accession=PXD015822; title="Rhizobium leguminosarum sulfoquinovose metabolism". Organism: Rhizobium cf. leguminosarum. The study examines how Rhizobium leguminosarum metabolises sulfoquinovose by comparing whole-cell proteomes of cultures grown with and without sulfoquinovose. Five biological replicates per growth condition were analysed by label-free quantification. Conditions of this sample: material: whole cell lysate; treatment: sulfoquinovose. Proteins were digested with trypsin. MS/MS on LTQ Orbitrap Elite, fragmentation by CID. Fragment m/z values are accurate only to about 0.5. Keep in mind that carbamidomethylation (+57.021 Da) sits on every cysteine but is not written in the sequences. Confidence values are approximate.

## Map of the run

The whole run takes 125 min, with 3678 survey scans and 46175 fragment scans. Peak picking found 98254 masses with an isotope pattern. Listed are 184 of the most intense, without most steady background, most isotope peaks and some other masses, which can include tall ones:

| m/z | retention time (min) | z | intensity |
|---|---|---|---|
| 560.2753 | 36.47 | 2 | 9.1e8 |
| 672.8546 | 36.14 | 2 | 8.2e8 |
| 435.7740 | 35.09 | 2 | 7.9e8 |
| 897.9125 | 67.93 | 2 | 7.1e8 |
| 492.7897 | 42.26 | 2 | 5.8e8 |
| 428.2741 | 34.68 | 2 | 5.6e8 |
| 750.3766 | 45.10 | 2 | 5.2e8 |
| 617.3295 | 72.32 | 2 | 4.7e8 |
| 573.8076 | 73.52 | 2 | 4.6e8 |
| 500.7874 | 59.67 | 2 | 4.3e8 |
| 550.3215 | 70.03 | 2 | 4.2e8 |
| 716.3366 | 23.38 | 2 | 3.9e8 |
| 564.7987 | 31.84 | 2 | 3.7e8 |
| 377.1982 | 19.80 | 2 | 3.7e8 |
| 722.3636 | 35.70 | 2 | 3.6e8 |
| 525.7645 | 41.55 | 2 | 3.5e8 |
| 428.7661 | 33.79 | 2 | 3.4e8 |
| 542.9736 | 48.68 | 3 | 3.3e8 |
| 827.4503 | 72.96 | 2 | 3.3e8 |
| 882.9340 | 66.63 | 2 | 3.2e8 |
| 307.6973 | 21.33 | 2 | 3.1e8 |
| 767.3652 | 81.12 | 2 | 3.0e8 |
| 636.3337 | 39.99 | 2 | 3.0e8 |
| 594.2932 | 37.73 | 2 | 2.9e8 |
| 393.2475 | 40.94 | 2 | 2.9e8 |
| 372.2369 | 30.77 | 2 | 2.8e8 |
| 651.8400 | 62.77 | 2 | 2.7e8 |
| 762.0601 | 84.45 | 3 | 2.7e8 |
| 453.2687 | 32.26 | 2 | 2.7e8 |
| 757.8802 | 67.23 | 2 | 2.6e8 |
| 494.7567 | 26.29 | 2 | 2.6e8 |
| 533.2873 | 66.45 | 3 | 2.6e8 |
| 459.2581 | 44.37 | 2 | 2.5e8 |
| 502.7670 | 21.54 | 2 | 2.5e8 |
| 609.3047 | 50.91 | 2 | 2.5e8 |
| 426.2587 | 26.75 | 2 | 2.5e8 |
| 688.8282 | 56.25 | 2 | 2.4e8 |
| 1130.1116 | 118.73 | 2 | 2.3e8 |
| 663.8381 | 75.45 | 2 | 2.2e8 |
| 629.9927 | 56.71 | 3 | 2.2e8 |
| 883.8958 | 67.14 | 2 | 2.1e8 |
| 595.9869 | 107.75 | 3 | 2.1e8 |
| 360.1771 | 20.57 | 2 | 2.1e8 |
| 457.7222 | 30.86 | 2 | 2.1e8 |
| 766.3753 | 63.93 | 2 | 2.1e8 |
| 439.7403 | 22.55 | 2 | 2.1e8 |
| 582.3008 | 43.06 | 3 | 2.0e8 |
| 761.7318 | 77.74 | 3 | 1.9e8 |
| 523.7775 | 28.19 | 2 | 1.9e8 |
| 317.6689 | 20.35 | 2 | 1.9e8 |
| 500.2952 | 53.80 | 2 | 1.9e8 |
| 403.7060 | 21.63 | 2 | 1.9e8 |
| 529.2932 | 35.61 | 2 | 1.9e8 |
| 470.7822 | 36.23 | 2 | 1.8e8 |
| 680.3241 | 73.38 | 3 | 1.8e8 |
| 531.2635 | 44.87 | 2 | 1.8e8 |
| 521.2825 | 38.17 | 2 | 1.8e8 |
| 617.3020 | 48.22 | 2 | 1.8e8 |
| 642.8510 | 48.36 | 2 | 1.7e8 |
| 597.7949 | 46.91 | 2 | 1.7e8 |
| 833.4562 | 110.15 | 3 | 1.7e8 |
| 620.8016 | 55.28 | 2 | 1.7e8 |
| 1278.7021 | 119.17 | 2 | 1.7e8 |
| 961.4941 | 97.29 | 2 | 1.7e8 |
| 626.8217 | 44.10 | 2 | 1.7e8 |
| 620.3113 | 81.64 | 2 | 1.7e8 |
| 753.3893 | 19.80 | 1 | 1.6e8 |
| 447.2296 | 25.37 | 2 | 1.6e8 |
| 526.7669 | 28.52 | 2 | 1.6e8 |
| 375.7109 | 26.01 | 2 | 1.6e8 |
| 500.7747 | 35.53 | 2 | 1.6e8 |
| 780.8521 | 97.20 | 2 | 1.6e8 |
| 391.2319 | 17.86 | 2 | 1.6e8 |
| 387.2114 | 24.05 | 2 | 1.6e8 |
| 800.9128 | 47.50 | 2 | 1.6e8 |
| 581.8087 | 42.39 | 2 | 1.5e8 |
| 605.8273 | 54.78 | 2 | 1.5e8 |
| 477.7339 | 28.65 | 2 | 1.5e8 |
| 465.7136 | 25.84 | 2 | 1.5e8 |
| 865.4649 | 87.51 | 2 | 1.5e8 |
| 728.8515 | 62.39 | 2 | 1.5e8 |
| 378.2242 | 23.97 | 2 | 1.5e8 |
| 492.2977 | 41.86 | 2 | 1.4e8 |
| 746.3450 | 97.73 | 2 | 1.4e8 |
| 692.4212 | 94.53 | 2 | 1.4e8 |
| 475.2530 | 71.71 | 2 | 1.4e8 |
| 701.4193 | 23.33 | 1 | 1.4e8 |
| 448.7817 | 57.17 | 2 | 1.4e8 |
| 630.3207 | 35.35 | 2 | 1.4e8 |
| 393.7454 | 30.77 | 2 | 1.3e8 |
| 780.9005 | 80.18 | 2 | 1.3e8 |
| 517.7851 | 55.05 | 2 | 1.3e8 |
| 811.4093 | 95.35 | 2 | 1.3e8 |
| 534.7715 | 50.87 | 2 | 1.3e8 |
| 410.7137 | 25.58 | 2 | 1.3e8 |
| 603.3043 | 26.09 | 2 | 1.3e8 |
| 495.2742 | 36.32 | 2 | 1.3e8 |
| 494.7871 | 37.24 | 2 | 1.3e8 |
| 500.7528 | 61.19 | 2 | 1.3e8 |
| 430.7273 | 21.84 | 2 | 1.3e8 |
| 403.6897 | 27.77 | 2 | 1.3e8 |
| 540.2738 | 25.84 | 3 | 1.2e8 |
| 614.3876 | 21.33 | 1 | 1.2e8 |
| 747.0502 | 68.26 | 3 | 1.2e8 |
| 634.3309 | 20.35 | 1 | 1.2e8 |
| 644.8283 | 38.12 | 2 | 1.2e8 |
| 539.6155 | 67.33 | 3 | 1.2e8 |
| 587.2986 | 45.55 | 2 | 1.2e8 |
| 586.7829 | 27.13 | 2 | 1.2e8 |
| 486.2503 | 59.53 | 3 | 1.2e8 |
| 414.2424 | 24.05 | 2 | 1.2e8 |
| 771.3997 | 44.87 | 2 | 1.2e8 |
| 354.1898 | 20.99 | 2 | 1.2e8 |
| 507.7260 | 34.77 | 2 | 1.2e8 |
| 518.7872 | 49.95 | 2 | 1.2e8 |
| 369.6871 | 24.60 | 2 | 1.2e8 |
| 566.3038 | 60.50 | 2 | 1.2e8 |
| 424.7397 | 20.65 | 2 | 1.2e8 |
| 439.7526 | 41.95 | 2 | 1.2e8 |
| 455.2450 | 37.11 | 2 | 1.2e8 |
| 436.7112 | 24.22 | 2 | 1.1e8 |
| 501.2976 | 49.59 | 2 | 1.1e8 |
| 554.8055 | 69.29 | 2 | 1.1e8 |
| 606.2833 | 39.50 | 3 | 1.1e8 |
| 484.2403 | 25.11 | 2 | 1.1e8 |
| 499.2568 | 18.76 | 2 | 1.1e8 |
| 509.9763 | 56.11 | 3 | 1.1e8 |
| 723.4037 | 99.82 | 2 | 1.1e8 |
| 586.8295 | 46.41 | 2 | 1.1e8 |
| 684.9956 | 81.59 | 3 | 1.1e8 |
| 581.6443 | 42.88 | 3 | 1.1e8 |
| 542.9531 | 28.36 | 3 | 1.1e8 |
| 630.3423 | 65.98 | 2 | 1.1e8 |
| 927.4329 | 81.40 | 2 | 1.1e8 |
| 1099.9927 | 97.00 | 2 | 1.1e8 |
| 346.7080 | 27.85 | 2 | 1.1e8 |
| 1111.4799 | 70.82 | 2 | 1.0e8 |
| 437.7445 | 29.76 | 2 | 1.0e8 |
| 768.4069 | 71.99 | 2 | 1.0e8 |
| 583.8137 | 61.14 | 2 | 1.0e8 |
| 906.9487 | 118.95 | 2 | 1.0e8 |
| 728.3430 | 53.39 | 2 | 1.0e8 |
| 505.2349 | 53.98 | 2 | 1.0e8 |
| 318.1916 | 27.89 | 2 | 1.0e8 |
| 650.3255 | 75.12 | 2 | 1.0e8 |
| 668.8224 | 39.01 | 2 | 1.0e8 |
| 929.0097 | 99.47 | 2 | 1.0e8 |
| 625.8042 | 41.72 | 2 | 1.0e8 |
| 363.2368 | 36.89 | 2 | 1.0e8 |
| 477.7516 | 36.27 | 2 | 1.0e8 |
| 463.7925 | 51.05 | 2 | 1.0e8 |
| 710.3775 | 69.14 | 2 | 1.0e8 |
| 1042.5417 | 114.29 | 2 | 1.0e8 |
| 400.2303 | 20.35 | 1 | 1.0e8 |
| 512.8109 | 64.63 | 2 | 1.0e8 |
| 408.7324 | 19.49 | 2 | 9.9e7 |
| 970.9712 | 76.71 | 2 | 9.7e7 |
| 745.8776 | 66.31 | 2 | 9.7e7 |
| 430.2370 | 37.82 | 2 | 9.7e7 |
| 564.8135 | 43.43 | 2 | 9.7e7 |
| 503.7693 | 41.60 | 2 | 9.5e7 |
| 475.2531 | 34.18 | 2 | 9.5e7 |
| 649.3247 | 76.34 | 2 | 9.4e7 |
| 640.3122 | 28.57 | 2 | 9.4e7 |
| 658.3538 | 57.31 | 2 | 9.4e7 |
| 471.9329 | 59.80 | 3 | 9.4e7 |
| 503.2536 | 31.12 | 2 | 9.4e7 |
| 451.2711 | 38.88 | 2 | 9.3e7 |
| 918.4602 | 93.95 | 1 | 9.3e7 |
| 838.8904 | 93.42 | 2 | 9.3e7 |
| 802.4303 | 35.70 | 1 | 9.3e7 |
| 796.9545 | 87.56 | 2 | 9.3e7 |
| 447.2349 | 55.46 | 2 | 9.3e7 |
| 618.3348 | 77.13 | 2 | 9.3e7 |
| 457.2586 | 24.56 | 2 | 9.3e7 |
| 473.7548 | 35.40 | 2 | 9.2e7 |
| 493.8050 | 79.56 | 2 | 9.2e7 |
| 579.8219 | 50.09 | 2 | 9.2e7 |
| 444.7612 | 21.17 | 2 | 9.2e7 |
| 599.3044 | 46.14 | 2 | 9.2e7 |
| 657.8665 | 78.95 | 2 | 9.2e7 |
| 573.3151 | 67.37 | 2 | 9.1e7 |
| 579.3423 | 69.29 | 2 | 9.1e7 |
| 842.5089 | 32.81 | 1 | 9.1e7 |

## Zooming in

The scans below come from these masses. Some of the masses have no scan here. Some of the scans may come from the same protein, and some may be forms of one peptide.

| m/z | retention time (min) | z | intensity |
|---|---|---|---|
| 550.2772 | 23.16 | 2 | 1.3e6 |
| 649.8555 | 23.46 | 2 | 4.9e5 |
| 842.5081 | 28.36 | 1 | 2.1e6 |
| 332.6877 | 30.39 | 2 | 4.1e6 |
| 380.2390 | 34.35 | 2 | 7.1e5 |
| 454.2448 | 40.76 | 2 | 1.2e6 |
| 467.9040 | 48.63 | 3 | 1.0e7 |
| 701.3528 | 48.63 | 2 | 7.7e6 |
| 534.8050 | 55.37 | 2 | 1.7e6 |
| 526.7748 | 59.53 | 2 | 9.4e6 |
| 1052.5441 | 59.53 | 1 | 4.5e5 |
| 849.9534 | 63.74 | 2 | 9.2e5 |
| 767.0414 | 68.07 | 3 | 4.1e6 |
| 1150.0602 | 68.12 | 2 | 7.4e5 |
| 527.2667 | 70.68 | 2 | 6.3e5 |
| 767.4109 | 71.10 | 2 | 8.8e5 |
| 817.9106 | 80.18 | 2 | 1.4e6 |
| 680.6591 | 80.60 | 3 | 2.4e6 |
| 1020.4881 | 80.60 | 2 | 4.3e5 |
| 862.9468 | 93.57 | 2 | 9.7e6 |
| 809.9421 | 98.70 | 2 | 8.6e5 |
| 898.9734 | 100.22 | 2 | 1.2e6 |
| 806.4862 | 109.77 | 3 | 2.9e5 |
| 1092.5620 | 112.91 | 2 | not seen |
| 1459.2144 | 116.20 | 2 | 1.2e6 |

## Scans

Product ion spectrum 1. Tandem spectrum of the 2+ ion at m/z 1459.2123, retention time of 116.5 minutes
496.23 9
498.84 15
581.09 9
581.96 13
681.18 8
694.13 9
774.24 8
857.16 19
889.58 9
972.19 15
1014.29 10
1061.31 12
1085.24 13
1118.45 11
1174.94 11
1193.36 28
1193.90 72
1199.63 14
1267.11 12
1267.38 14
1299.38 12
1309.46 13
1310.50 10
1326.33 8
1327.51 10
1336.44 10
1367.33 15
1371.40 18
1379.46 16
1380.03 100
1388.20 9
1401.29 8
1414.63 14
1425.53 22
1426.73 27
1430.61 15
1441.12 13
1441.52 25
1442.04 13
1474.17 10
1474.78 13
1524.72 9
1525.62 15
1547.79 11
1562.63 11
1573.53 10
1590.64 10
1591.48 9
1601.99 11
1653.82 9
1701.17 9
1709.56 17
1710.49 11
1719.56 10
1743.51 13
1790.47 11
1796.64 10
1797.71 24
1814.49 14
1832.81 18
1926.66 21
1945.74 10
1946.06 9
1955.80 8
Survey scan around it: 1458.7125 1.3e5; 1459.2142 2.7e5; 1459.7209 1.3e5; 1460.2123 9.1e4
Interpreted peaks: 581.09: y5, 694.13: y6 +I, 857.16: y7 +Y, 972.19: y8 +D, 1085.24: y9 +L, 1327.51: y11 +Q[+0.9840]I, 1426.73: y12 +V, 1525.62: y13 +V, 1653.82: y14 +Q, 1797.71: y16 +SG, 1193.90: y21²⁺, 1267.38: y22²⁺ +F, 1380.03: y24²⁺ +PQ, 1430.61: y25²⁺ +T, 1590.64: b15, 1719.56: b16 +Q[+0.9840], 1832.81: b17 +I, 1945.74: b18 +L, 1309.46: y11-H2O, 1573.53: b15-NH3, 1310.50: y11-H2O M+1, 1591.48: b15 M+1
Proposed sequence: GTPQFPQCGFSGQVVQ[+0.9840]ILDYIGVDYK [moderate, 70%] / GTPQFPQCGFSGQ[+0.9840]VVQILDYIGVDYK [very weak, 15%] / something unlisted [very weak, 15%]
Protein: Glutaredoxin (grxD, A0A3S3W054, Rhizobium leguminosarum)

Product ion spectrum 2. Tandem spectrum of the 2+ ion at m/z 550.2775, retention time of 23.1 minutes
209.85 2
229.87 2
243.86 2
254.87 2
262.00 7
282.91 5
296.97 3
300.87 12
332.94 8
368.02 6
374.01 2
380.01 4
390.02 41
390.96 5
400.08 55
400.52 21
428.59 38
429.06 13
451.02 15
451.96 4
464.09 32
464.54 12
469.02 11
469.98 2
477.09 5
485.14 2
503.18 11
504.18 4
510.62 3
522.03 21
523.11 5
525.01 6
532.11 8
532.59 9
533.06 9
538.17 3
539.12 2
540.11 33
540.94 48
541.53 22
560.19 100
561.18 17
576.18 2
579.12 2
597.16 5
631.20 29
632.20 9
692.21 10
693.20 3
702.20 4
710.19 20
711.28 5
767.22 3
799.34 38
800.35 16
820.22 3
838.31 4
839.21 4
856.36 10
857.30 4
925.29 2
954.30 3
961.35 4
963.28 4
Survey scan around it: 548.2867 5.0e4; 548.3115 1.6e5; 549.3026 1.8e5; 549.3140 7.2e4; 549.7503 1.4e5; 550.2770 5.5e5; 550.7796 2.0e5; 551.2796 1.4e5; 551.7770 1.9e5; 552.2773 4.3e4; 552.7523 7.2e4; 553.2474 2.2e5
Interpreted peaks: 262.00: y2 +SR, 332.94: y3 +A, 390.02: y4 +G, 503.18: y5 +I, 560.19: y6 +G, 631.20: y7 +A, 702.20: y8 +A, 799.34: y9 +P, 400.08: y9²⁺, 856.36: y10 +G, 428.59: y10²⁺, 464.09: y11²⁺ +A, 300.87: b4, 469.02: b6 +PA, 540.11: b7 +A, 597.16: b8 +G, 710.19: b9 +I, 767.22: b10 +G, 925.29: b12 +AS, 485.14: y5-H2O, 282.91: b4-H2O, 380.01: b5-H2O, 451.02: b6-H2O, 579.12: b8-H2O, 692.21: b9-H2O, 820.22: b11-H2O, 522.03: b7-H2O or y12²⁺, 540.94: parent-H2O²⁺, 390.96: y4 M+1, 451.96: b6-H2O M+1, 469.98: b6 M+1, 504.18: y5 M+1, 561.18: y6 M+1, 632.20: y7 M+1, 693.20: b9-H2O M+1, 711.28: b9 M+1, 800.35: y9 M+1, 857.30: y10 M+1
Proposed sequence: GDAGPAAGIGASR [very strong, 99%]
Protein: a variant or close relative of Oxidoreductase (B5P46_26435, A0A4Q1TP89, Rhizobium leguminosarum)

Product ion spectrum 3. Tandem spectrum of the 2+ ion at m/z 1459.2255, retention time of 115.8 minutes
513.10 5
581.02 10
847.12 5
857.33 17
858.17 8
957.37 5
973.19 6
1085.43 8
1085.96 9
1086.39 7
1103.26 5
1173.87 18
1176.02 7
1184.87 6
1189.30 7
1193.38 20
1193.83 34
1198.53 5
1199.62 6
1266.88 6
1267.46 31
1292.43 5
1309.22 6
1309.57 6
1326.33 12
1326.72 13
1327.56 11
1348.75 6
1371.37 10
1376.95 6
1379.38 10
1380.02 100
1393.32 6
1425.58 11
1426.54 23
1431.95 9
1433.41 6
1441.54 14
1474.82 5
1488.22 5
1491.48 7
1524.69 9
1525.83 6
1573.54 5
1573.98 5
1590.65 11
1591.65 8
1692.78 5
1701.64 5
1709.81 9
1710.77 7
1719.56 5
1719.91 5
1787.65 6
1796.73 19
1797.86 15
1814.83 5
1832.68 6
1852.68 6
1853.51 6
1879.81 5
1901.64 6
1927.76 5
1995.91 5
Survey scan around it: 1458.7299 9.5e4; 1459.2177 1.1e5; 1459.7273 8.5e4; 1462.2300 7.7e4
Interpreted peaks: 581.02: y5, 857.33: y7 +YI, 1085.43: y9 +LD, 1198.53: y10 +I, 1327.56: y11 +Q[+0.9840], 1426.54: y12 +V, 1797.86: y16, 1193.83: y21²⁺, 1267.46: y22²⁺ +F, 1380.02: y24²⁺ +PQ, 1491.48: b14, 1590.65: b15 +V, 1719.56: b16 +Q[+0.9840], 1832.68: b17 +I, 1309.57: y11-H2O, 1692.78: y15-H2O, 513.10: b5-H2O, 1103.26: b10-NH3, 1189.30: b11-H2O, 1573.54: b15-NH3, 1701.64: b16-H2O, 1814.83: b17-H2O, 858.17: y7 M+1, 1591.65: b15 M+1
Proposed sequence: GTPQFPQCGFSGQVVQ[+0.9840]ILDYIGVDYK [very weak, 25%] / GTPQFPQCGFSGQ[+0.9840]VVQILDYIGVDYK [very weak, 25%] / GTPQFPQ[+0.9840]CGFSGQVVQILDYIGVDYK [very weak, 20%] / GTPQ[+0.9840]FPQCGFSGQVVQILDYIGVDYK [very weak, 5%] / something unlisted [very weak, 25%]
Protein: Glutaredoxin (grxD, A0A3S3W054, Rhizobium leguminosarum), if the peptide is right

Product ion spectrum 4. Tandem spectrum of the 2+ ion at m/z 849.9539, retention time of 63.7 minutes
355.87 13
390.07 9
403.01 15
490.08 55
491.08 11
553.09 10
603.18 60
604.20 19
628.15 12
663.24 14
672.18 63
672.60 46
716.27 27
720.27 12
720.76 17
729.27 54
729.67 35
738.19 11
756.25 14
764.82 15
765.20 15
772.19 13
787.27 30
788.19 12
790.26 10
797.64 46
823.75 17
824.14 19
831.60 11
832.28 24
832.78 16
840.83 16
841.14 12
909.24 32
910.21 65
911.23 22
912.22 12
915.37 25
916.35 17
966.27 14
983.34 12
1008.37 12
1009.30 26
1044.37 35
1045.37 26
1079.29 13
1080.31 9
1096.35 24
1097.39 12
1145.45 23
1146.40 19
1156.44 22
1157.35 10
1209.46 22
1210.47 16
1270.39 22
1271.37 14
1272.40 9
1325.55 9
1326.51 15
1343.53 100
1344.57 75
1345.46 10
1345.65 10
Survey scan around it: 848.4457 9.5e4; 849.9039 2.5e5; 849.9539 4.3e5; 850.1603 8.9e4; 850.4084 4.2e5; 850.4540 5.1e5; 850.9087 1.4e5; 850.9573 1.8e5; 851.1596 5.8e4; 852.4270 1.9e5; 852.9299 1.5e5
Interpreted peaks: 403.01: y3 +EVR, 490.08: y4 +S, 603.18: y5 +L, 716.27: y6 +I, 787.27: y7 +A, 915.37: y8 +Q, 1044.37: y9 +E, 1145.45: y10 +T, 1343.53: y12 +PT, 672.18: y12²⁺, 729.27: y13²⁺ +N, 764.82: y14²⁺ +A, 983.34: b10, 1096.35: b11 +I, 1209.46: b12 +L, 1325.55: y12-H2O, 1326.51: y12-NH3, 966.27: b10-NH3, 1079.29: b11-NH3, 840.83: parent-H2O²⁺, 491.08: y4 M+1, 604.20: y5 M+1, 788.19: y7 M+1, 916.35: y8 M+1, 1045.37: y9 M+1, 1080.31: b11-NH3 M+1, 1097.39: b11 M+1, 1146.40: y10 M+1, 1210.47: b12 M+1, 1344.57: y12 M+1
Proposed sequence: AVANPTTEQAILSEVR [very strong, 99%]
Protein: Heme A synthase (ctaA, B5ZXY9, Rhizobium leguminosarum)

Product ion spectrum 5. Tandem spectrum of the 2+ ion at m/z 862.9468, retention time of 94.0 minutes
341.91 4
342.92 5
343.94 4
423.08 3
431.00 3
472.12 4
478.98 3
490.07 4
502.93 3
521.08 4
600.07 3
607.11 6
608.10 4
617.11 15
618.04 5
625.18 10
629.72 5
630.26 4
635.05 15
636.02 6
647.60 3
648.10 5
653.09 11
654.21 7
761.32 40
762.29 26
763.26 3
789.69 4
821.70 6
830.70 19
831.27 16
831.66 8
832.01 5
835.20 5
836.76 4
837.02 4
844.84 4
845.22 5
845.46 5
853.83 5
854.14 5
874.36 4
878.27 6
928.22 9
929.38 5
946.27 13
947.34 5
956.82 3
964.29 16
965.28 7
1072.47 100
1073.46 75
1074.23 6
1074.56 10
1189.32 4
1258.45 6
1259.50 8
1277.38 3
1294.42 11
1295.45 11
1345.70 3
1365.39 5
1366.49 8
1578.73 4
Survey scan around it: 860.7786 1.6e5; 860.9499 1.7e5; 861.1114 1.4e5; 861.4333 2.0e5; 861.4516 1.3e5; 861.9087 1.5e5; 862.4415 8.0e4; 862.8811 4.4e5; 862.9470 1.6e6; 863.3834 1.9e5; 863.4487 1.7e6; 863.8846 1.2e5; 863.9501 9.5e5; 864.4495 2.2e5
Interpreted peaks: 423.08: y3 +YIK, 761.32: y6 +PQL, 874.36: y7 +I, 1072.47: y9 +PT, 629.72: y10²⁺ +W, 1345.70: y11 +S, 653.09: b5, 964.29: b8 +PTI, 1189.32: b10 +PQ, 635.05: b5-H2O, 946.27: b8-H2O, 625.18: a5, 853.83: parent-H2O²⁺, 636.02: b5-H2O M+1, 947.34: b8-H2O M+1, 965.28: b8 M+1, 1073.46: y9 M+1
Proposed sequence: EYSSWPTIPQLYIK [very strong, 99%]
Protein: Glutaredoxin (grxD, A0A3S3W054, Rhizobium leguminosarum)

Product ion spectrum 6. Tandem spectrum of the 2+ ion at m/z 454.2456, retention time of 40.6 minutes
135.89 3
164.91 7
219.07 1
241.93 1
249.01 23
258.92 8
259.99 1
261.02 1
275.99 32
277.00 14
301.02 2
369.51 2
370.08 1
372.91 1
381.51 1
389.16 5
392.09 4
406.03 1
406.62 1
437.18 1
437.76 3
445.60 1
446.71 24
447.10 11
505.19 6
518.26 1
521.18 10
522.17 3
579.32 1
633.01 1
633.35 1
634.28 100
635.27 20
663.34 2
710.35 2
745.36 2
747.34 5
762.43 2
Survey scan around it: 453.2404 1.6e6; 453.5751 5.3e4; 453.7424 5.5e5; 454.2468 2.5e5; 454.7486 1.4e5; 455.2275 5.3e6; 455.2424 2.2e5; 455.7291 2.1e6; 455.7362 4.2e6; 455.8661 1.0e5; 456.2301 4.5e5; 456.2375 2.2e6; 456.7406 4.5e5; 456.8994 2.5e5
Interpreted peaks: no ion series assigned
Proposed sequence: unassigned

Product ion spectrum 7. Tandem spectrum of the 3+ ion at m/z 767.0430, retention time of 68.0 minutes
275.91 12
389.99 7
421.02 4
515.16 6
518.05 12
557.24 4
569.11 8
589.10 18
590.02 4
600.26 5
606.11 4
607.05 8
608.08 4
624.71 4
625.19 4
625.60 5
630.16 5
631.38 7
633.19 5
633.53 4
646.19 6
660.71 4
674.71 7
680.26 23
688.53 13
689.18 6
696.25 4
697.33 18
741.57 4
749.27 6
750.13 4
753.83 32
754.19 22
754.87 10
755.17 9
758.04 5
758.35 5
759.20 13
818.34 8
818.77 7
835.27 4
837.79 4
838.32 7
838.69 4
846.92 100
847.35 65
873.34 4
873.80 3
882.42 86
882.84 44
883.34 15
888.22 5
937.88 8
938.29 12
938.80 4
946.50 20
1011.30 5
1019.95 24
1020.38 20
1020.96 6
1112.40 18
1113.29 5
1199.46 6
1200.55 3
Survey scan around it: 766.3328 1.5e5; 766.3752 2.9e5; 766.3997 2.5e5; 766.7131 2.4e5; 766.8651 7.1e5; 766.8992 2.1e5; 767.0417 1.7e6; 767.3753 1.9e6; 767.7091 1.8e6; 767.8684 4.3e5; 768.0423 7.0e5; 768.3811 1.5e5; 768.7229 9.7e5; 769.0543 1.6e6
Interpreted peaks: 759.20: y7, 633.53: y11²⁺, 697.33: y12²⁺ +Q, 753.83: y13²⁺ +L, 818.34: y14²⁺ +E, 846.92: y15²⁺ +G, 882.42: y16²⁺ +A, 946.50: y17²⁺ +Q, 1019.95: y18²⁺ +F, 688.53: y12-H2O²⁺, 646.19: b6-H2O, 518.05: b9²⁺ or b4-H2O, 589.10: b5-H2O or y16³⁺
Proposed sequence: EMFQAGELQQHLQEN[+0.9840]GIAVR [very strong, 98%]
Protein: Glutaredoxin (grxD, A0A3S3W054, Rhizobium leguminosarum)

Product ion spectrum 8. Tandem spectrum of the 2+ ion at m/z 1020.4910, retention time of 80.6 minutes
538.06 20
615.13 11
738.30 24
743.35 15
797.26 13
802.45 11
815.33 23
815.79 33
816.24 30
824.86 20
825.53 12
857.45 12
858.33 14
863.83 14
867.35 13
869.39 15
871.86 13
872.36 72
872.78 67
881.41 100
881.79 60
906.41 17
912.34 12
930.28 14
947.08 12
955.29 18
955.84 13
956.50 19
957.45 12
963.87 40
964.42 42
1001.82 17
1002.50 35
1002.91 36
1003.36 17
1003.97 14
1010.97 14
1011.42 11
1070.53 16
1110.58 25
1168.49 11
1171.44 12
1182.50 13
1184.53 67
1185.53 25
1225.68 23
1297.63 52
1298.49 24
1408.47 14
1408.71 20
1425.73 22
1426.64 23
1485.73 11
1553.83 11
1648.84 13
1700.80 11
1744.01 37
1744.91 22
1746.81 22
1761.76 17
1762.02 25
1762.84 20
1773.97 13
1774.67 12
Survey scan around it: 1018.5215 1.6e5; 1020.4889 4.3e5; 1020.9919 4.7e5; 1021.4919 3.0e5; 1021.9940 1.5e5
Interpreted peaks: 738.30: y6, 869.39: y7 +M, 956.50: y8 +S, 1070.53: y9 +N, 1184.53: y10 +N, 1297.63: y11 +L, 1425.73: y12 +Q, 1553.83: y13 +Q, 1700.80: y14 +F, 964.42: y16²⁺ +PE, 743.35: b6, 1171.44: b10, 1746.81: b15, 1485.73: b13-NH3, 1011.42: parent-H2O²⁺, 957.45: y8 M+1, 1185.53: y10 M+1, 1298.49: y11 M+1, 1426.64: y12 M+1
Proposed sequence: IPEFQQLNNSMTVDEFK [very strong, 99%]
Protein: Heme A synthase (ctaA, B5ZXY9, Rhizobium leguminosarum)

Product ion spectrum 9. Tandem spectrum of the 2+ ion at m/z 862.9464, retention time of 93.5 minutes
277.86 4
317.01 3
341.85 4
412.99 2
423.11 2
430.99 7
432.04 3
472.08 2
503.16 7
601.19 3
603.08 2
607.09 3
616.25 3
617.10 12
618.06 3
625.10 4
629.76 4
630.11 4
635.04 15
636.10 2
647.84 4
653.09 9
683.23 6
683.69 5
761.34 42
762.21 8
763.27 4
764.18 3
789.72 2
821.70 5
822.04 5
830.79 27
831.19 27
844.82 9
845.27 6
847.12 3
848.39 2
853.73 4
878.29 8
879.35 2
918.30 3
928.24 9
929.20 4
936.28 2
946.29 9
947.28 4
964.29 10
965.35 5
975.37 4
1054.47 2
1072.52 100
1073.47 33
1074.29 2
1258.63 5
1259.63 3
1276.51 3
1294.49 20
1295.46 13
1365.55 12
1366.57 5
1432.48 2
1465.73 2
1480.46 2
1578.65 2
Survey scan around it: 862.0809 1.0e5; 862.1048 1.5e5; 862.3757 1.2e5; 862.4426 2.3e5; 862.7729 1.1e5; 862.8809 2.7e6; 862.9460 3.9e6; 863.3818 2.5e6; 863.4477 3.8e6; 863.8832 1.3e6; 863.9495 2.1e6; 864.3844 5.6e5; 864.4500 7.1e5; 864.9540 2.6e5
Same precursor as scan 5. The peaks in common include scan 5's b5, b8, y3, y6, y9 and y10²⁺.
Interpreted peaks: 423.11: y3 +YIK, 761.34: y6 +PQL, 975.37: y8 +TI, 1072.52: y9 +P, 1258.63: y10 +W, 629.76: y10²⁺, 653.09: b5, 964.29: b8 +PTI, 1465.73: b12, 1578.65: b13 +I, 1054.47: y9-H2O, 635.04: b5-H2O, 946.29: b8-H2O, 625.10: a5, 936.28: a8, 762.21: y6 M+1, 947.28: b8-H2O M+1, 965.35: b8 M+1, 1073.47: y9 M+1, 1259.63: y10 M+1
Proposed sequence: EYSSWPTIPQLYIK [very strong, 99%]
Protein: Glutaredoxin (grxD, A0A3S3W054, Rhizobium leguminosarum)

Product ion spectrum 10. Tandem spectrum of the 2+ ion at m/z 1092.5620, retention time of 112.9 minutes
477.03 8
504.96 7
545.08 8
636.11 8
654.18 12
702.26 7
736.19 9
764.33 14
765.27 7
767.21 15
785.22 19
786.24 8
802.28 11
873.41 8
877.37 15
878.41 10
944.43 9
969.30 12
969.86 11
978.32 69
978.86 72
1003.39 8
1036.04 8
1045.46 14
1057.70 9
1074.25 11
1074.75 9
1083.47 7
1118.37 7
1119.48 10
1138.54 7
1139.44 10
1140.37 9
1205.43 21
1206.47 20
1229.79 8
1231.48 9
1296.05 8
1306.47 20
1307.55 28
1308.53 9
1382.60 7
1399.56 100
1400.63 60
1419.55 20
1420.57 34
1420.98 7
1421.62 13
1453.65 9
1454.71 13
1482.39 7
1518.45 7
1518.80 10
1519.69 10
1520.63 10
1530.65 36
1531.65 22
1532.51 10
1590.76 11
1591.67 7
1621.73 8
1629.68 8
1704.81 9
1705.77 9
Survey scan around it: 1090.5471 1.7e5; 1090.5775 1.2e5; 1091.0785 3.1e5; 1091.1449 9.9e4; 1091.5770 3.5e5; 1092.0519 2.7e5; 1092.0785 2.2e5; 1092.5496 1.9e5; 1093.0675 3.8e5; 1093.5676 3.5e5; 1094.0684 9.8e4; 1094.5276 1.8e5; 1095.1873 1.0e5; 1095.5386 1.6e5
Interpreted peaks: 545.08: y4, 802.28: y7 +GSI, 873.41: y8 +A, 944.43: y9 +A, 1045.46: y10 +T, 1231.48: y11 +W, 1399.56: y13 +PA, 1530.65: y14 +M, 1629.68: y15 +V, 978.86: y19²⁺, 654.18: b7, 785.22: b8 +M, 1139.44: b11 +PAW, 636.11: b7-H2O, 767.21: b8-H2O, 1621.73: b17-H2O, 1083.47: parent-H2O²⁺, 786.24: b8 M+1, 1400.63: y13 M+1, 1531.65: y14 M+1
Proposed sequence: DLPAGTVMPAWTAAGSIALWR [very strong, 99%]
Protein: Oxidoreductase (B5P46_26435, A0A4Q1TP89, Rhizobium leguminosarum)

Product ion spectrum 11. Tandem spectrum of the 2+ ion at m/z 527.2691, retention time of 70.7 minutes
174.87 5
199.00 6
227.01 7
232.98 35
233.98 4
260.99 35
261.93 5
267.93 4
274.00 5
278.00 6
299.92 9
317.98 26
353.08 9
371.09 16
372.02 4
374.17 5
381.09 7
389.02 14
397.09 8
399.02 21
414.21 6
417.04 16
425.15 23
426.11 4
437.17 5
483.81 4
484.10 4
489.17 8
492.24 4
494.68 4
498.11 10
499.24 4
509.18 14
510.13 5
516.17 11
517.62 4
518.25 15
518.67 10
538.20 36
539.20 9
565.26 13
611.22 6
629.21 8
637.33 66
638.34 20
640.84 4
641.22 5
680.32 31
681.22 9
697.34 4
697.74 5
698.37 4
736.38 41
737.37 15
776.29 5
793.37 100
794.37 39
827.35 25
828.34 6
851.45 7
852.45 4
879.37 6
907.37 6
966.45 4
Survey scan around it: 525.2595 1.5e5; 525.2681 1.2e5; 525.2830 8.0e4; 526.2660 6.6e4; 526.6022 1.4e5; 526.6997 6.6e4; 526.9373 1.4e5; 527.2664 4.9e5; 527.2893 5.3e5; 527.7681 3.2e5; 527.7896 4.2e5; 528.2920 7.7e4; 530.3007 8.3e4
Interpreted peaks: 278.00: y2 +MK, 425.15: y3 +F, 538.20: y4 +L, 637.33: y5 +V, 736.38: y6 +V, 851.45: y7 +D, 966.45: y8 +N[+0.9840], 483.81: y8²⁺, 317.98: b3 +SN[+0.9840]D, 417.04: b4 +V, 516.17: b5 +V, 629.21: b6 +L, 776.29: b7 +F, 907.37: b8 +M, 299.92: b3-H2O, 399.02: b4-H2O, 498.11: b5-H2O, 611.22: b6-H2O, 879.37: a8, 518.25: parent-H2O²⁺, 426.11: y3 M+1, 539.20: y4 M+1, 638.34: y5 M+1, 737.37: y6 M+1, 852.45: y7 M+1
Proposed sequence: SN[+0.9840]DVVLFMK [very strong, 99%]
Protein: Glutaredoxin (grxD, A0A3S3W054, Rhizobium leguminosarum)

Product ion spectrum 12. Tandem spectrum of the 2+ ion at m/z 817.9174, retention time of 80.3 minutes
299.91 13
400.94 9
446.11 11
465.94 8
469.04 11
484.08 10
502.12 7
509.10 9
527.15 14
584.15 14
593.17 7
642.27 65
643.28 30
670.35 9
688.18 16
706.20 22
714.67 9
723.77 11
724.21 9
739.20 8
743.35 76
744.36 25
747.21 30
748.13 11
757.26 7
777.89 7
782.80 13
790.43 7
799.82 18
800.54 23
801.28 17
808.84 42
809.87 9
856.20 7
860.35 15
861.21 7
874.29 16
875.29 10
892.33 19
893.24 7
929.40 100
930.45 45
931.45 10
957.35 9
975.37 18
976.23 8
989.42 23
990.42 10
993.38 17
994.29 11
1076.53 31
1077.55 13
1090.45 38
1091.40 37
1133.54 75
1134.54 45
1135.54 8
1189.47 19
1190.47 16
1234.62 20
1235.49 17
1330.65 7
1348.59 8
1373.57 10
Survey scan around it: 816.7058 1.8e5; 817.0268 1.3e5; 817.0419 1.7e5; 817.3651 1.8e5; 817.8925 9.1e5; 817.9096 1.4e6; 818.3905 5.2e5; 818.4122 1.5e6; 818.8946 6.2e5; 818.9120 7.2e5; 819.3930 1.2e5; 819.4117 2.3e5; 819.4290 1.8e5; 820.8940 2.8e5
Interpreted peaks: 446.11: y4, 642.27: y6 +PV, 743.35: y7 +T, 929.40: y8 +W, 1076.53: y9 +F, 1133.54: y10 +G, 1234.62: y11 +T, 299.91: b3 +PSD, 502.12: b5 +TT, 706.20: b7 +GF, 892.33: b8 +W, 993.38: b9 +T, 1090.45: b10 +P, 1189.47: b11 +V, 1373.57: b13 +AL, 484.08: b5-H2O, 688.18: b7-H2O, 874.29: b8-H2O, 975.37: b9-H2O, 808.84: parent-H2O²⁺, 643.28: y6 M+1, 744.36: y7 M+1, 875.29: b8-H2O M+1, 893.24: b8 M+1, 930.45: y8 M+1, 976.23: b9-H2O M+1, 994.29: b9 M+1, 1077.55: y9 M+1, 1134.54: y10 M+1, 1190.47: b11 M+1, 1235.49: y11 M+1
Proposed sequence: PSDTTGFWTPVALSR [strong, 90%]
Protein: Oxidoreductase (B5P46_26435, A0A4Q1TP89, Rhizobium leguminosarum)

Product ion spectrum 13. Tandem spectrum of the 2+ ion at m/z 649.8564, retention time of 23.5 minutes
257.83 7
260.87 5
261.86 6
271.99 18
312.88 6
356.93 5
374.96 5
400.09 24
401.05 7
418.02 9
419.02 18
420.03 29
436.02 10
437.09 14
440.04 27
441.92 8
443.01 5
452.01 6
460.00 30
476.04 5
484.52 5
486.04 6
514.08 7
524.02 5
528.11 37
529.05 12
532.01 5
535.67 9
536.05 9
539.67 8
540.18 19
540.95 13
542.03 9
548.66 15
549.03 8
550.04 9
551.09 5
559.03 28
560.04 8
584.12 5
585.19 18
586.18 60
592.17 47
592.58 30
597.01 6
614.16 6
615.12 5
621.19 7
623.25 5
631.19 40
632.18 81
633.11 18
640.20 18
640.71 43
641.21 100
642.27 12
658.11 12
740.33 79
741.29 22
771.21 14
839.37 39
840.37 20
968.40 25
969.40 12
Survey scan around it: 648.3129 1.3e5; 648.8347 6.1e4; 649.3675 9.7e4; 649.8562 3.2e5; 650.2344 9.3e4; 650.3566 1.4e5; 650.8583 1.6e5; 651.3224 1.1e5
Interpreted peaks: 271.99: y2 +PR, 400.09: y3 +K, 528.11: y4 +Q, 641.21: y5 +I, 740.33: y6 +V, 839.37: y7 +V, 420.03: y7²⁺, 968.40: y8 +E, 548.66: y9²⁺ +Q, 592.17: y10²⁺ +S, 460.00: b4, 559.03: b5 +V, 658.11: b6 +V, 771.21: b7 +I, 623.25: y5-H2O, 312.88: b3-H2O, 441.92: b4-H2O, 640.71: parent-H2O²⁺, 401.05: y3 M+1, 529.05: y4 M+1, 560.04: b5 M+1, 642.27: y5 M+1, 741.29: y6 M+1, 840.37: y7 M+1, 969.40: y8 M+1
Proposed sequence: DSQEVVIQKPR [very strong, 99%]
Protein: Flagellar P-ring protein (flgI, B5ZQE0, Rhizobium leguminosarum)

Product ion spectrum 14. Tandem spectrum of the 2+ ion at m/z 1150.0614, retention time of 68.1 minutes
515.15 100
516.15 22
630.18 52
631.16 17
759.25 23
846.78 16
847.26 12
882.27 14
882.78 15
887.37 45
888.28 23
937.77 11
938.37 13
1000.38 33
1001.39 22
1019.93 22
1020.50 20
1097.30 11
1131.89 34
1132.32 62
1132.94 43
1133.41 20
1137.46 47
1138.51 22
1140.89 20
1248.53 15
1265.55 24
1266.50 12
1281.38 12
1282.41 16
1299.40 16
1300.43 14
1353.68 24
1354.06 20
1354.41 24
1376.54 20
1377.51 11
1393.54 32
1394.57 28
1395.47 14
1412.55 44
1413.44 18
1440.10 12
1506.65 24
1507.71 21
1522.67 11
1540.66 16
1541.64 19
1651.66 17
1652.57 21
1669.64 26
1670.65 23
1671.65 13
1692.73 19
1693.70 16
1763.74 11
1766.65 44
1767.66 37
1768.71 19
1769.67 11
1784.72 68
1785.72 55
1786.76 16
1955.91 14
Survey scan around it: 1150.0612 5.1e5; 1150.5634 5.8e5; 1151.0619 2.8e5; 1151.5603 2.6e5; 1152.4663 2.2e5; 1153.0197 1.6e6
The same neutral mass as scan 7, in a different charge state and at about the same time. The peaks in common include scan 7's y7, y15²⁺, y16²⁺ and y18²⁺.
Interpreted peaks: 515.15: y5, 630.18: y6 +N[+0.9840], 759.25: y7 +E, 887.37: y8 +Q, 1000.38: y9 +L, 1137.46: y10 +H, 1265.55: y11 +Q, 1393.54: y12 +Q, 1506.65: y13 +L, 1692.73: y15 +GE, 846.78: y15²⁺, 1763.74: y16 +A, 882.78: y16²⁺, 1019.93: y18²⁺ +FQ, 1299.40: b11, 1412.55: b12 +L, 1540.66: b13 +Q, 1669.64: b14 +E, 1784.72: b15 +N[+0.9840], 1248.53: y11-NH3, 1376.54: y12-NH3, 1281.38: b11-H2O, 1282.41: b11-NH3, 1522.67: b13-H2O, 1651.66: b14-H2O, 1652.57: b14-NH3, 1766.65: b15-H2O, 1140.89: parent-H2O²⁺, 516.15: y5 M+1, 631.16: y6 M+1, 1001.39: y9 M+1, 1138.51: y10 M+1, 1266.50: y11 M+1, 1300.43: b11 M+1, 1377.51: y12-NH3 M+1, 1413.44: b12 M+1, 1507.71: y13 M+1, 1541.64: b13 M+1, 1670.65: b14 M+1, 1693.70: y15 M+1, 1767.66: b15-H2O M+1, 1785.72: b15 M+1
Proposed sequence: EMFQAGELQQHLQEN[+0.9840]GIAVR [strong, 95%]
Protein: Glutaredoxin (grxD, A0A3S3W054, Rhizobium leguminosarum)

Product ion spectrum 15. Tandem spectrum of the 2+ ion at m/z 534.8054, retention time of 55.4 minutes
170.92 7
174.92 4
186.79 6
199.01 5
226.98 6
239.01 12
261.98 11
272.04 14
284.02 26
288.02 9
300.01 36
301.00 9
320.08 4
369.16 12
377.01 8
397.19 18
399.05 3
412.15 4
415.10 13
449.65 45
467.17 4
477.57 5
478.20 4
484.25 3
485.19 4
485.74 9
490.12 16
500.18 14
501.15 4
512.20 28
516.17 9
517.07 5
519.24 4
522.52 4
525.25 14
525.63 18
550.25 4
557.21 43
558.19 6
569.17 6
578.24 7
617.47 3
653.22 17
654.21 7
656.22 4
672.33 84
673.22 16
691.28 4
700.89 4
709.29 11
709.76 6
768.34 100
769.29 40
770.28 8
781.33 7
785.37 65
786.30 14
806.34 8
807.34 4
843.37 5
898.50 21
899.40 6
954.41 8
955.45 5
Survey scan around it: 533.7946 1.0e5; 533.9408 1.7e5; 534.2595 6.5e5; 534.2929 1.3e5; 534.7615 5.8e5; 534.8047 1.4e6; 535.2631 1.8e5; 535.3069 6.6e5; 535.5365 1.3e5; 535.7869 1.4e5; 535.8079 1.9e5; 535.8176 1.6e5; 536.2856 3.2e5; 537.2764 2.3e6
Interpreted peaks: 174.92: y1 +R, 288.02: y2 +L, 500.18: y4 +PD, 557.21: y5 +G, 672.33: y6 +D, 785.37: y7 +I, 898.50: y8 +I, 449.65: y8²⁺, 485.19: y9²⁺ +A, 170.92: b2 +VA, 284.02: b3 +I, 397.19: b4 +I, 512.20: b5 +D, 569.17: b6 +G, 781.33: b8 +PD, 768.34: y7-NH3, 369.16: a4, 484.25: a5, 525.63: parent-H2O²⁺, 501.15: y4 M+1, 558.19: y5 M+1, 673.22: y6 M+1, 769.29: y7-NH3 M+1, 786.30: y7 M+1, 899.40: y8 M+1
Proposed sequence: VAIIDGPDLR [very strong, 99%]
Protein: Flagellar P-ring protein (flgI, B5ZQE0, Rhizobium leguminosarum)

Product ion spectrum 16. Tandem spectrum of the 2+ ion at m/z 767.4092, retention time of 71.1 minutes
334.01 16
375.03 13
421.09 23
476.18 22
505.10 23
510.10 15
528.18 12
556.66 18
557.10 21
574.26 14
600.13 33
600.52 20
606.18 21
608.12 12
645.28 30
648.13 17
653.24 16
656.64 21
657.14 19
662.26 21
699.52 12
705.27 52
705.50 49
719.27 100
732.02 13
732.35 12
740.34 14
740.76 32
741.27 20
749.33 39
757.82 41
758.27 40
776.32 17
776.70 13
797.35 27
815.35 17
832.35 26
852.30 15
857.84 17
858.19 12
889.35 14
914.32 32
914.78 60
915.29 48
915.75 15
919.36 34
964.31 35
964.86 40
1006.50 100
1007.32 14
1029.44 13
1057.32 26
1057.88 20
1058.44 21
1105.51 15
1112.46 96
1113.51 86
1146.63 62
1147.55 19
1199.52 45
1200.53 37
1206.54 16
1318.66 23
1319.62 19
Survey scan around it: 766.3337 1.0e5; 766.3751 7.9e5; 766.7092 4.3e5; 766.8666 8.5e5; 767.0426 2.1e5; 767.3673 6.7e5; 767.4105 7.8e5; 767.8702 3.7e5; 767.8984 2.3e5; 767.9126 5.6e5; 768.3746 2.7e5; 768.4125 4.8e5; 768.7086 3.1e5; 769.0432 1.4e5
Interpreted peaks: 375.03: y3 +SLR, 476.18: y4 +T, 662.26: y6 +DA, 719.27: y7 +G, 832.35: y8 +L, 919.36: y9 +S, 1006.50: y10 +S, 1105.51: y11 +V, 1206.54: y12 +T, 653.24: y13²⁺ +V, 528.18: b5, 815.35: b8 +SSL, 645.28: y6-NH3, 510.10: b5-H2O, 797.35: b8-H2O, 758.27: parent-H2O²⁺, 1007.32: y10 M+1
Proposed sequence: IDVTVSSLGDATSLR [very strong, 99%]
Protein: Flagellar P-ring protein (flgI, B5ZQE0, Rhizobium leguminosarum)

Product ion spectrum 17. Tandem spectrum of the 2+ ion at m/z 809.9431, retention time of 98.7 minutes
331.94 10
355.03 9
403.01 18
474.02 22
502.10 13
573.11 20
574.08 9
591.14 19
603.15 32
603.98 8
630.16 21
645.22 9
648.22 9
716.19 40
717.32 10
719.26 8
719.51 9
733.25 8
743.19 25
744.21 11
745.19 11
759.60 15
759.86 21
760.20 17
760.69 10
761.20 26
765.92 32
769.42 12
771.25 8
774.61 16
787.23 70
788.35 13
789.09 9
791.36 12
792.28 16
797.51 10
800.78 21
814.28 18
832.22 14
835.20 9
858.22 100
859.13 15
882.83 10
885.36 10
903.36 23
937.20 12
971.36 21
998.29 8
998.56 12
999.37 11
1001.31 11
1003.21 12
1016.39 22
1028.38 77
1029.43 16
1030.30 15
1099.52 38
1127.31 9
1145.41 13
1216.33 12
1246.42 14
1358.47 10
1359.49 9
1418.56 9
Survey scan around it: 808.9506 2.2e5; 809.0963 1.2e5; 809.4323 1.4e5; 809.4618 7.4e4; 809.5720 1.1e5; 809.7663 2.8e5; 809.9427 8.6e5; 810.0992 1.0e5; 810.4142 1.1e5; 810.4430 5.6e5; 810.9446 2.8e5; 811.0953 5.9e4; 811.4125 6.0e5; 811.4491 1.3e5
Interpreted peaks: 331.94: y4, 403.01: y5 +A, 474.02: y6 +A, 603.15: y7 +E, 716.19: y8 +I, 787.23: y9 +A, 858.22: y10 +A, 971.36: y11 +I, 1028.38: y12 +G, 1099.52: y13 +A, 1246.42: y14 +F, 1418.56: y16 +TA, 591.14: b6, 648.22: b7 +G, 761.20: b8 +I, 832.22: b9 +A, 903.36: b10 +A, 1016.39: b11 +I, 1145.41: b12 +E, 1358.47: b15 +AAA, 355.03: b4-H2O, 502.10: b5-H2O, 573.11: b6-H2O, 630.16: b7-H2O, 743.19: b8-H2O, 814.28: b9-H2O, 885.36: b10-H2O, 733.25: a8, 800.78: parent-H2O²⁺, 574.08: b6-H2O M+1, 603.98: y7 M+1, 717.32: y8 M+1, 744.21: b8-H2O M+1, 788.35: y9 M+1, 859.13: y10 M+1, 1029.43: y12 M+1, 1359.49: b15 M+1
Proposed sequence: SLTAFAGIAAIEAAAGGK [very strong, 99%]
Protein: Oxidoreductase (B5P46_26435, A0A4Q1TP89, Rhizobium leguminosarum)

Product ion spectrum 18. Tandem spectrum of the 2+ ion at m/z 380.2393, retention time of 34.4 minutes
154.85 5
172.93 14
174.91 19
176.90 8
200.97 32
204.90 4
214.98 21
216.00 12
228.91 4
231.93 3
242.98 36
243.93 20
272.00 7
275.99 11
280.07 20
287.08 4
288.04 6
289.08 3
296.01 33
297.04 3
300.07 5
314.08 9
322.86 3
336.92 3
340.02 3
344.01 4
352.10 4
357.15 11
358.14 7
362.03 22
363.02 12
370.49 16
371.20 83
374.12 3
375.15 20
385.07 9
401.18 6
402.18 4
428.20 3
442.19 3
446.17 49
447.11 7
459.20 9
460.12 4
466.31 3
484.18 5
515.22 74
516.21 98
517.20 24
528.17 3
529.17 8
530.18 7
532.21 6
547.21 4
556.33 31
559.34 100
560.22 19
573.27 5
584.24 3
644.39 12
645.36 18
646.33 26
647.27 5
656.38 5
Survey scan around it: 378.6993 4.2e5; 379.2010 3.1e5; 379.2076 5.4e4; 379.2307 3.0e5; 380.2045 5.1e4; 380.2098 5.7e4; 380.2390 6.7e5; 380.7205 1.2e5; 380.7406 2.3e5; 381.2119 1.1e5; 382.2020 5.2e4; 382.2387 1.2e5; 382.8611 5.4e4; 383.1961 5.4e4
Interpreted peaks: 174.91: y1 +R, 275.99: y2 +T, 375.15: y3 +V, 446.17: y4 +A, 559.34: y5 +L, 280.07: y5²⁺, 646.33: y6 +S, 200.97: b2 +LS, 314.08: b3 +L, 385.07: b4 +A, 484.18: b5 +V, 428.20: y4-H2O, 296.01: b3-H2O, 466.31: b5-H2O, 172.93: a2, 357.15: y3-H2O or a4, 371.20: parent-H2O²⁺, 447.11: y4 M+1, 560.22: y5 M+1, 647.27: y6 M+1
Proposed sequence: LSLAVTR [very strong, 98%]
Protein: histidine kinase (A4U53_02090, A0A179BRM1, Rhizobium leguminosarum)

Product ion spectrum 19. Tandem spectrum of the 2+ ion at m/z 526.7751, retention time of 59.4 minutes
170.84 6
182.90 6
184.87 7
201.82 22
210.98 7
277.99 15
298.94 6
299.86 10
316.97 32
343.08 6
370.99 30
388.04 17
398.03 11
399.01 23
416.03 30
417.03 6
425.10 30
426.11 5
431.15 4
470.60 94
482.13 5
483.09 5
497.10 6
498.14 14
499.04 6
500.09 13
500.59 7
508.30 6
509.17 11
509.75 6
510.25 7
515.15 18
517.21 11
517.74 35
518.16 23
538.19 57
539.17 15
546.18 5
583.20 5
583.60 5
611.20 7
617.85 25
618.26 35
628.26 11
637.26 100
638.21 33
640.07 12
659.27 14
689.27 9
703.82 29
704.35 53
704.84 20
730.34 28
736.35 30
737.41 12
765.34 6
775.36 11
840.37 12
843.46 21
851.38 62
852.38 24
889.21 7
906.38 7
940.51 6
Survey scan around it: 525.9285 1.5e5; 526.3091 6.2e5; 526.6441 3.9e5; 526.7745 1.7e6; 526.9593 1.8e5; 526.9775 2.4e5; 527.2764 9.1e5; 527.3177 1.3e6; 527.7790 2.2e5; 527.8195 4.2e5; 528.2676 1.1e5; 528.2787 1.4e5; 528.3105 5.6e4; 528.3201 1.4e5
Relative to scan 11, the neutral mass is about 0.99 Da lighter. Shared peaks include scan 11's y2, y3, y4, y5, y6 and y7.
Interpreted peaks: 277.99: y2 +MK, 425.10: y3 +F, 538.19: y4 +L, 637.26: y5 +V, 736.35: y6 +V, 851.38: y7 +D, 316.97: b3 +SND, 416.03: b4 +V, 515.15: b5 +V, 628.26: b6 +L, 775.36: b7 +F, 906.38: b8 +M, 184.87: b2-NH3, 298.94: b3-H2O, 398.03: b4-H2O, 399.01: b4-NH3, 497.10: b5-H2O, 498.14: b5-NH3, 611.20: b6-NH3, 889.21: b8-NH3, 388.04: a4, 517.74: parent-H2O²⁺, 417.03: b4 M+1, 499.04: b5-NH3 M+1, 539.17: y4 M+1, 638.21: y5 M+1, 737.41: y6 M+1, 852.38: y7 M+1
Proposed sequence: SNDVVLFMK [very strong, 99%]
Protein: Glutaredoxin (grxD, A0A3S3W054, Rhizobium leguminosarum)

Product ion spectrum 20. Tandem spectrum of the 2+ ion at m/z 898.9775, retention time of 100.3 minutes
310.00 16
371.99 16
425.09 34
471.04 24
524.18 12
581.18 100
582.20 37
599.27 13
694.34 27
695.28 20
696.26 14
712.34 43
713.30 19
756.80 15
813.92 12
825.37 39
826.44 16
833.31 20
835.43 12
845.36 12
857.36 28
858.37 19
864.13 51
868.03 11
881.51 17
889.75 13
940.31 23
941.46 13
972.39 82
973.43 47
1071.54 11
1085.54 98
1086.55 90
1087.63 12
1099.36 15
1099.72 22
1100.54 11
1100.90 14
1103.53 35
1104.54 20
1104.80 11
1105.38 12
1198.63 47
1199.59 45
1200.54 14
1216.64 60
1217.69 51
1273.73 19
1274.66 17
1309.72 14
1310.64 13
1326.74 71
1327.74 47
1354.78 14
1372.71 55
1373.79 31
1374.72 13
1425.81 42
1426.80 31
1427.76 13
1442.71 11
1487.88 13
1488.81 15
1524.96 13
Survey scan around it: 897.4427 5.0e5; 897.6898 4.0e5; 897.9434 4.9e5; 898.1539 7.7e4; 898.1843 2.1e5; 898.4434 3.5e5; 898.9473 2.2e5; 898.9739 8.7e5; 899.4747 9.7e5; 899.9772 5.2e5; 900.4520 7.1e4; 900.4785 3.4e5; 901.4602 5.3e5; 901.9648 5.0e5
Interpreted peaks: 310.00: y2 +YK, 425.09: y3 +D, 524.18: y4 +V, 581.18: y5 +G, 857.36: y7 +YI, 972.39: y8 +D, 1085.54: y9 +L, 1198.63: y10 +I, 1326.74: y11 +Q, 1425.81: y12 +V, 599.27: b6, 712.34: b7 +I, 825.37: b8 +L, 1103.53: b10 +DY, 1216.64: b11 +I, 1273.73: b12 +G, 1372.71: b13 +V, 1354.78: b13-H2O, 694.34: y6 or b7-H2O, 889.75: parent-H2O²⁺, 582.20: y5 M+1, 713.30: b7 M+1, 826.44: b8 M+1, 858.37: y7 M+1, 973.43: y8 M+1, 1104.54: b10 M+1, 1199.59: y10 M+1, 1217.69: b11 M+1, 1274.66: b12 M+1, 1327.74: y11 M+1, 1373.79: b13 M+1, 1426.80: y12 M+1
Proposed sequence: SGQVVQILDYIGVDYK [very strong, 99%]
Protein: Glutaredoxin (grxD, A0A3S3W054, Rhizobium leguminosarum)

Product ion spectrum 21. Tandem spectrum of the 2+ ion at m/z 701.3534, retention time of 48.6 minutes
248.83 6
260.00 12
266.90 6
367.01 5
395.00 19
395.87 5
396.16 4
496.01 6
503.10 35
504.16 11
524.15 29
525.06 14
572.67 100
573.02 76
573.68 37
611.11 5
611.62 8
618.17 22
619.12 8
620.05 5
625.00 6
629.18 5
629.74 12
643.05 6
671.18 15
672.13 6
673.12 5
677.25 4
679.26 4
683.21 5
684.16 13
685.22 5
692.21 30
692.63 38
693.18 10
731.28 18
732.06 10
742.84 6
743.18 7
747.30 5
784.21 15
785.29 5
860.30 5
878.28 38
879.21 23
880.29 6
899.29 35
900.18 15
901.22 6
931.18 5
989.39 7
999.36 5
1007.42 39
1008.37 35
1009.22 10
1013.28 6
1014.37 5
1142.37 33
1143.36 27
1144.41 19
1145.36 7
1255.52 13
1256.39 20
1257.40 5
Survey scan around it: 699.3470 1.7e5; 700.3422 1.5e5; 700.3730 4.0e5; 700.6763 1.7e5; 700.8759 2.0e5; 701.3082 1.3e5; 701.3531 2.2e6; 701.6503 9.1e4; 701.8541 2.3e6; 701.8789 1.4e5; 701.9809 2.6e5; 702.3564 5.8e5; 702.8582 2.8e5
Interpreted peaks: 260.00: y2 +IK, 503.10: y4 +NE, 618.17: y5 +D, 731.28: y6 +I, 878.28: y7 +F, 1007.42: y8 +E, 1144.41: y9 +H, 572.67: y9²⁺, 629.74: y10²⁺ +I, 395.00: b4, 524.15: b5 +E, 671.18: b6 +F, 784.21: b7 +I, 899.29: b8 +D, 1013.28: b9 +N, 1142.37: b10 +E, 1255.52: b11 +I, 860.30: y7-H2O, 989.39: y8-H2O, 367.01: a4, 692.63: parent-H2O²⁺, 395.87: b4 M+1, 619.12: y5 M+1, 672.13: b6 M+1, 785.29: b7 M+1, 879.21: y7 M+1, 900.18: b8 M+1, 1014.37: b9 M+1, 1143.36: b10 M+1, 1145.36: y9 M+1
Proposed sequence: SGIHEFIDNEIK [very strong, 99%]
Protein: Glutaredoxin (grxD, A0A3S3W054, Rhizobium leguminosarum)

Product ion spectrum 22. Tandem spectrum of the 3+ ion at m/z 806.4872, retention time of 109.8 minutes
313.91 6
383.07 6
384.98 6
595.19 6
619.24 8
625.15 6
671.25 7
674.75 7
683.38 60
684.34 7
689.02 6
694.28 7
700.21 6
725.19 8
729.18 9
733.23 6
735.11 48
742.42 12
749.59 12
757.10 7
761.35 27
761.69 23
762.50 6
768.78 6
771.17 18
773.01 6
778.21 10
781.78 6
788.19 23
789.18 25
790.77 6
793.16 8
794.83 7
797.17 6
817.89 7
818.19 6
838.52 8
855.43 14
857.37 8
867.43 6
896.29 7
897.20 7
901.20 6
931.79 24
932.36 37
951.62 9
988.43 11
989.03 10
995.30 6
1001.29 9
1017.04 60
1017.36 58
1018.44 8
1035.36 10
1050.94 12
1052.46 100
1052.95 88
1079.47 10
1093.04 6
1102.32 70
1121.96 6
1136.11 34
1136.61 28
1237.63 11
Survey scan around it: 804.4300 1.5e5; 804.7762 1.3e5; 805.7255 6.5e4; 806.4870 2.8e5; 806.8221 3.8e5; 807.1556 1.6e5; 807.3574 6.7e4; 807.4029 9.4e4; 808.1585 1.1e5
Interpreted peaks: 671.25: y6, 742.42: y7 +A, 855.43: y8 +I, 1237.63: y12, 619.24: y12²⁺, 683.38: y13²⁺ +K, 761.35: y15²⁺ +GV, 817.89: y16²⁺ +I, 932.36: y18²⁺ +NN, 988.43: y19²⁺ +L, 1017.04: y20²⁺ +G, 1052.95: y21²⁺ +A, 1102.32: y22²⁺ +V, 735.11: y22³⁺, 896.29: b9, 1052.46: b11 +GV, 781.78: b16²⁺, 838.52: b17²⁺ +I, 1050.94: b21²⁺, 1079.47: b22²⁺ +G, 1136.11: b23²⁺ +I, 951.62: y9-NH3, 1093.04: y22-H2O²⁺
Proposed sequence: TLVAGLNNIGVKPDGIIAILQGIK [very strong, 99%]
Protein: Flagellar P-ring protein (flgI, B5ZQE0, Rhizobium leguminosarum)

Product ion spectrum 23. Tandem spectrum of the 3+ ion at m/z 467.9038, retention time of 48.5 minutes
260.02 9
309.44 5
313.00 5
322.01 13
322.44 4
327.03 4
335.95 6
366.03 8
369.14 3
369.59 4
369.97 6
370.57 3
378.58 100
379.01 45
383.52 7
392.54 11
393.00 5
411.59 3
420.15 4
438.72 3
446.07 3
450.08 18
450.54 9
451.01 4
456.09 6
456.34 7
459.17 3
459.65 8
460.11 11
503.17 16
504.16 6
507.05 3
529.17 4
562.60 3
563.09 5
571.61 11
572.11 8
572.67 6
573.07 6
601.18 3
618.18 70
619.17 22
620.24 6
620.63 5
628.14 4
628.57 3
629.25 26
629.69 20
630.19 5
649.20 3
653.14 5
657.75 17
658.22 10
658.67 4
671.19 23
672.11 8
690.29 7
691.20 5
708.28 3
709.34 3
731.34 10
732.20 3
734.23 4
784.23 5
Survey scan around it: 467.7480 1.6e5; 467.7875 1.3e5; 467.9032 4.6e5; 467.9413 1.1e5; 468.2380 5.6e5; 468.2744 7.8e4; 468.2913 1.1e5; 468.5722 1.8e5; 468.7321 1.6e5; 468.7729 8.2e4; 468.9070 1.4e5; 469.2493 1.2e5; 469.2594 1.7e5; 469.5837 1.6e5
The same neutral mass as scan 21, in a different charge state and at about the same time. Shared peaks include that scan's b6, b7, y2, y4, y5, y6 and y10²⁺.
Interpreted peaks: 260.02: y2 +IK, 503.17: y4 +NE, 618.18: y5 +D, 731.34: y6 +I, 629.25: y10²⁺, 657.75: y11²⁺ +G, 671.19: b6, 784.23: b7 +I, 392.54: b7²⁺, 450.08: b8²⁺ +D, 571.61: b10²⁺ +NE, 619.17: y5 M+1, 672.11: b6 M+1, 732.20: y6 M+1
Proposed sequence: SGIHEFIDNEIK [very strong, 99%]
Protein: Glutaredoxin (grxD, A0A3S3W054, Rhizobium leguminosarum)

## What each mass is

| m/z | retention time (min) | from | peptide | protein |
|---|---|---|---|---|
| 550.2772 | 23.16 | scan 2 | GDAGPAAGIGASR | a variant or close relative of Oxidoreductase (A0A4Q1TP89) |
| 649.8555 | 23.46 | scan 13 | DSQEVVIQKPR | flgI |
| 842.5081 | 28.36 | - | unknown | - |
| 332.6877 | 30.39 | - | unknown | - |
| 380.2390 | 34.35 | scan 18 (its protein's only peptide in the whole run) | LSLAVTR | histidine kinase (A0A179BRM1) (rests on one peptide) |
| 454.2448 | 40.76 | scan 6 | unknown | - |
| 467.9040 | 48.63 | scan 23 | SGIHEFIDNEIK | grxD |
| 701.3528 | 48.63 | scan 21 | SGIHEFIDNEIK | grxD |
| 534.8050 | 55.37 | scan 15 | VAIIDGPDLR | flgI |
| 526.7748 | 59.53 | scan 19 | SNDVVLFMK | grxD |
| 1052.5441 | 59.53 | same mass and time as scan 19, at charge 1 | SNDVVLFMK | grxD |
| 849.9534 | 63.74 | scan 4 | AVANPTTEQAILSEVR | ctaA |
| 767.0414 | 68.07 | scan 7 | EMFQAGELQQHLQEN[+0.9840]GIAVR | grxD |
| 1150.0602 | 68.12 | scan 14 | EMFQAGELQQHLQEN[+0.9840]GIAVR | grxD |
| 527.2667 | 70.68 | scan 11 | SN[+0.9840]DVVLFMK | grxD |
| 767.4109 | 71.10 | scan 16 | IDVTVSSLGDATSLR | flgI |
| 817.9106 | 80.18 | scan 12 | PSDTTGFWTPVALSR | Oxidoreductase (A0A4Q1TP89) |
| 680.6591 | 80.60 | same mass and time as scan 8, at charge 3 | IPEFQQLNNSMTVDEFK | ctaA |
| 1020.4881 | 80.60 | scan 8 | IPEFQQLNNSMTVDEFK | ctaA |
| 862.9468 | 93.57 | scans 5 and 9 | EYSSWPTIPQLYIK | grxD |
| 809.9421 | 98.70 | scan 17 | SLTAFAGIAAIEAAAGGK | Oxidoreductase (A0A4Q1TP89) |
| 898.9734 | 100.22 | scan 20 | SGQVVQILDYIGVDYK | grxD |
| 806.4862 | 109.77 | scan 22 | TLVAGLNNIGVKPDGIIAILQGIK | flgI |
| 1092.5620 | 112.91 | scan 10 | DLPAGTVMPAWTAAGSIALWR | Oxidoreductase (A0A4Q1TP89) |
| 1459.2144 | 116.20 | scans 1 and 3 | GTPQFPQCGFSGQVVQ[+0.9840]ILDYIGVDYK (uncertain) | grxD |

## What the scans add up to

- Scans 1, 5, 7, 9, 11, 14, 19, 20, 21 and 23: 6 peptides of Glutaredoxin (grxD, A0A3S3W054, Rhizobium leguminosarum). These scans cover residues 2-48, 64-77 and 89-108 of its 111 residues. Scan 3 may belong here too.
- Scans 2, 10, 12 and 17: 4 peptides of Oxidoreductase (B5P46_26435, A0A4Q1TP89, Rhizobium leguminosarum) or of its close relatives.
- Scans 4 and 8: 2 peptides of Heme A synthase (ctaA, B5ZXY9, Rhizobium leguminosarum). These scans cover residues 2-17 and 84-100 of its 367 residues.
- Scans 13, 15, 16 and 22: 4 peptides of Flagellar P-ring protein (flgI, B5ZQE0, Rhizobium leguminosarum). These scans cover residues 111-125, 229-239 and 328-361 of its 373 residues.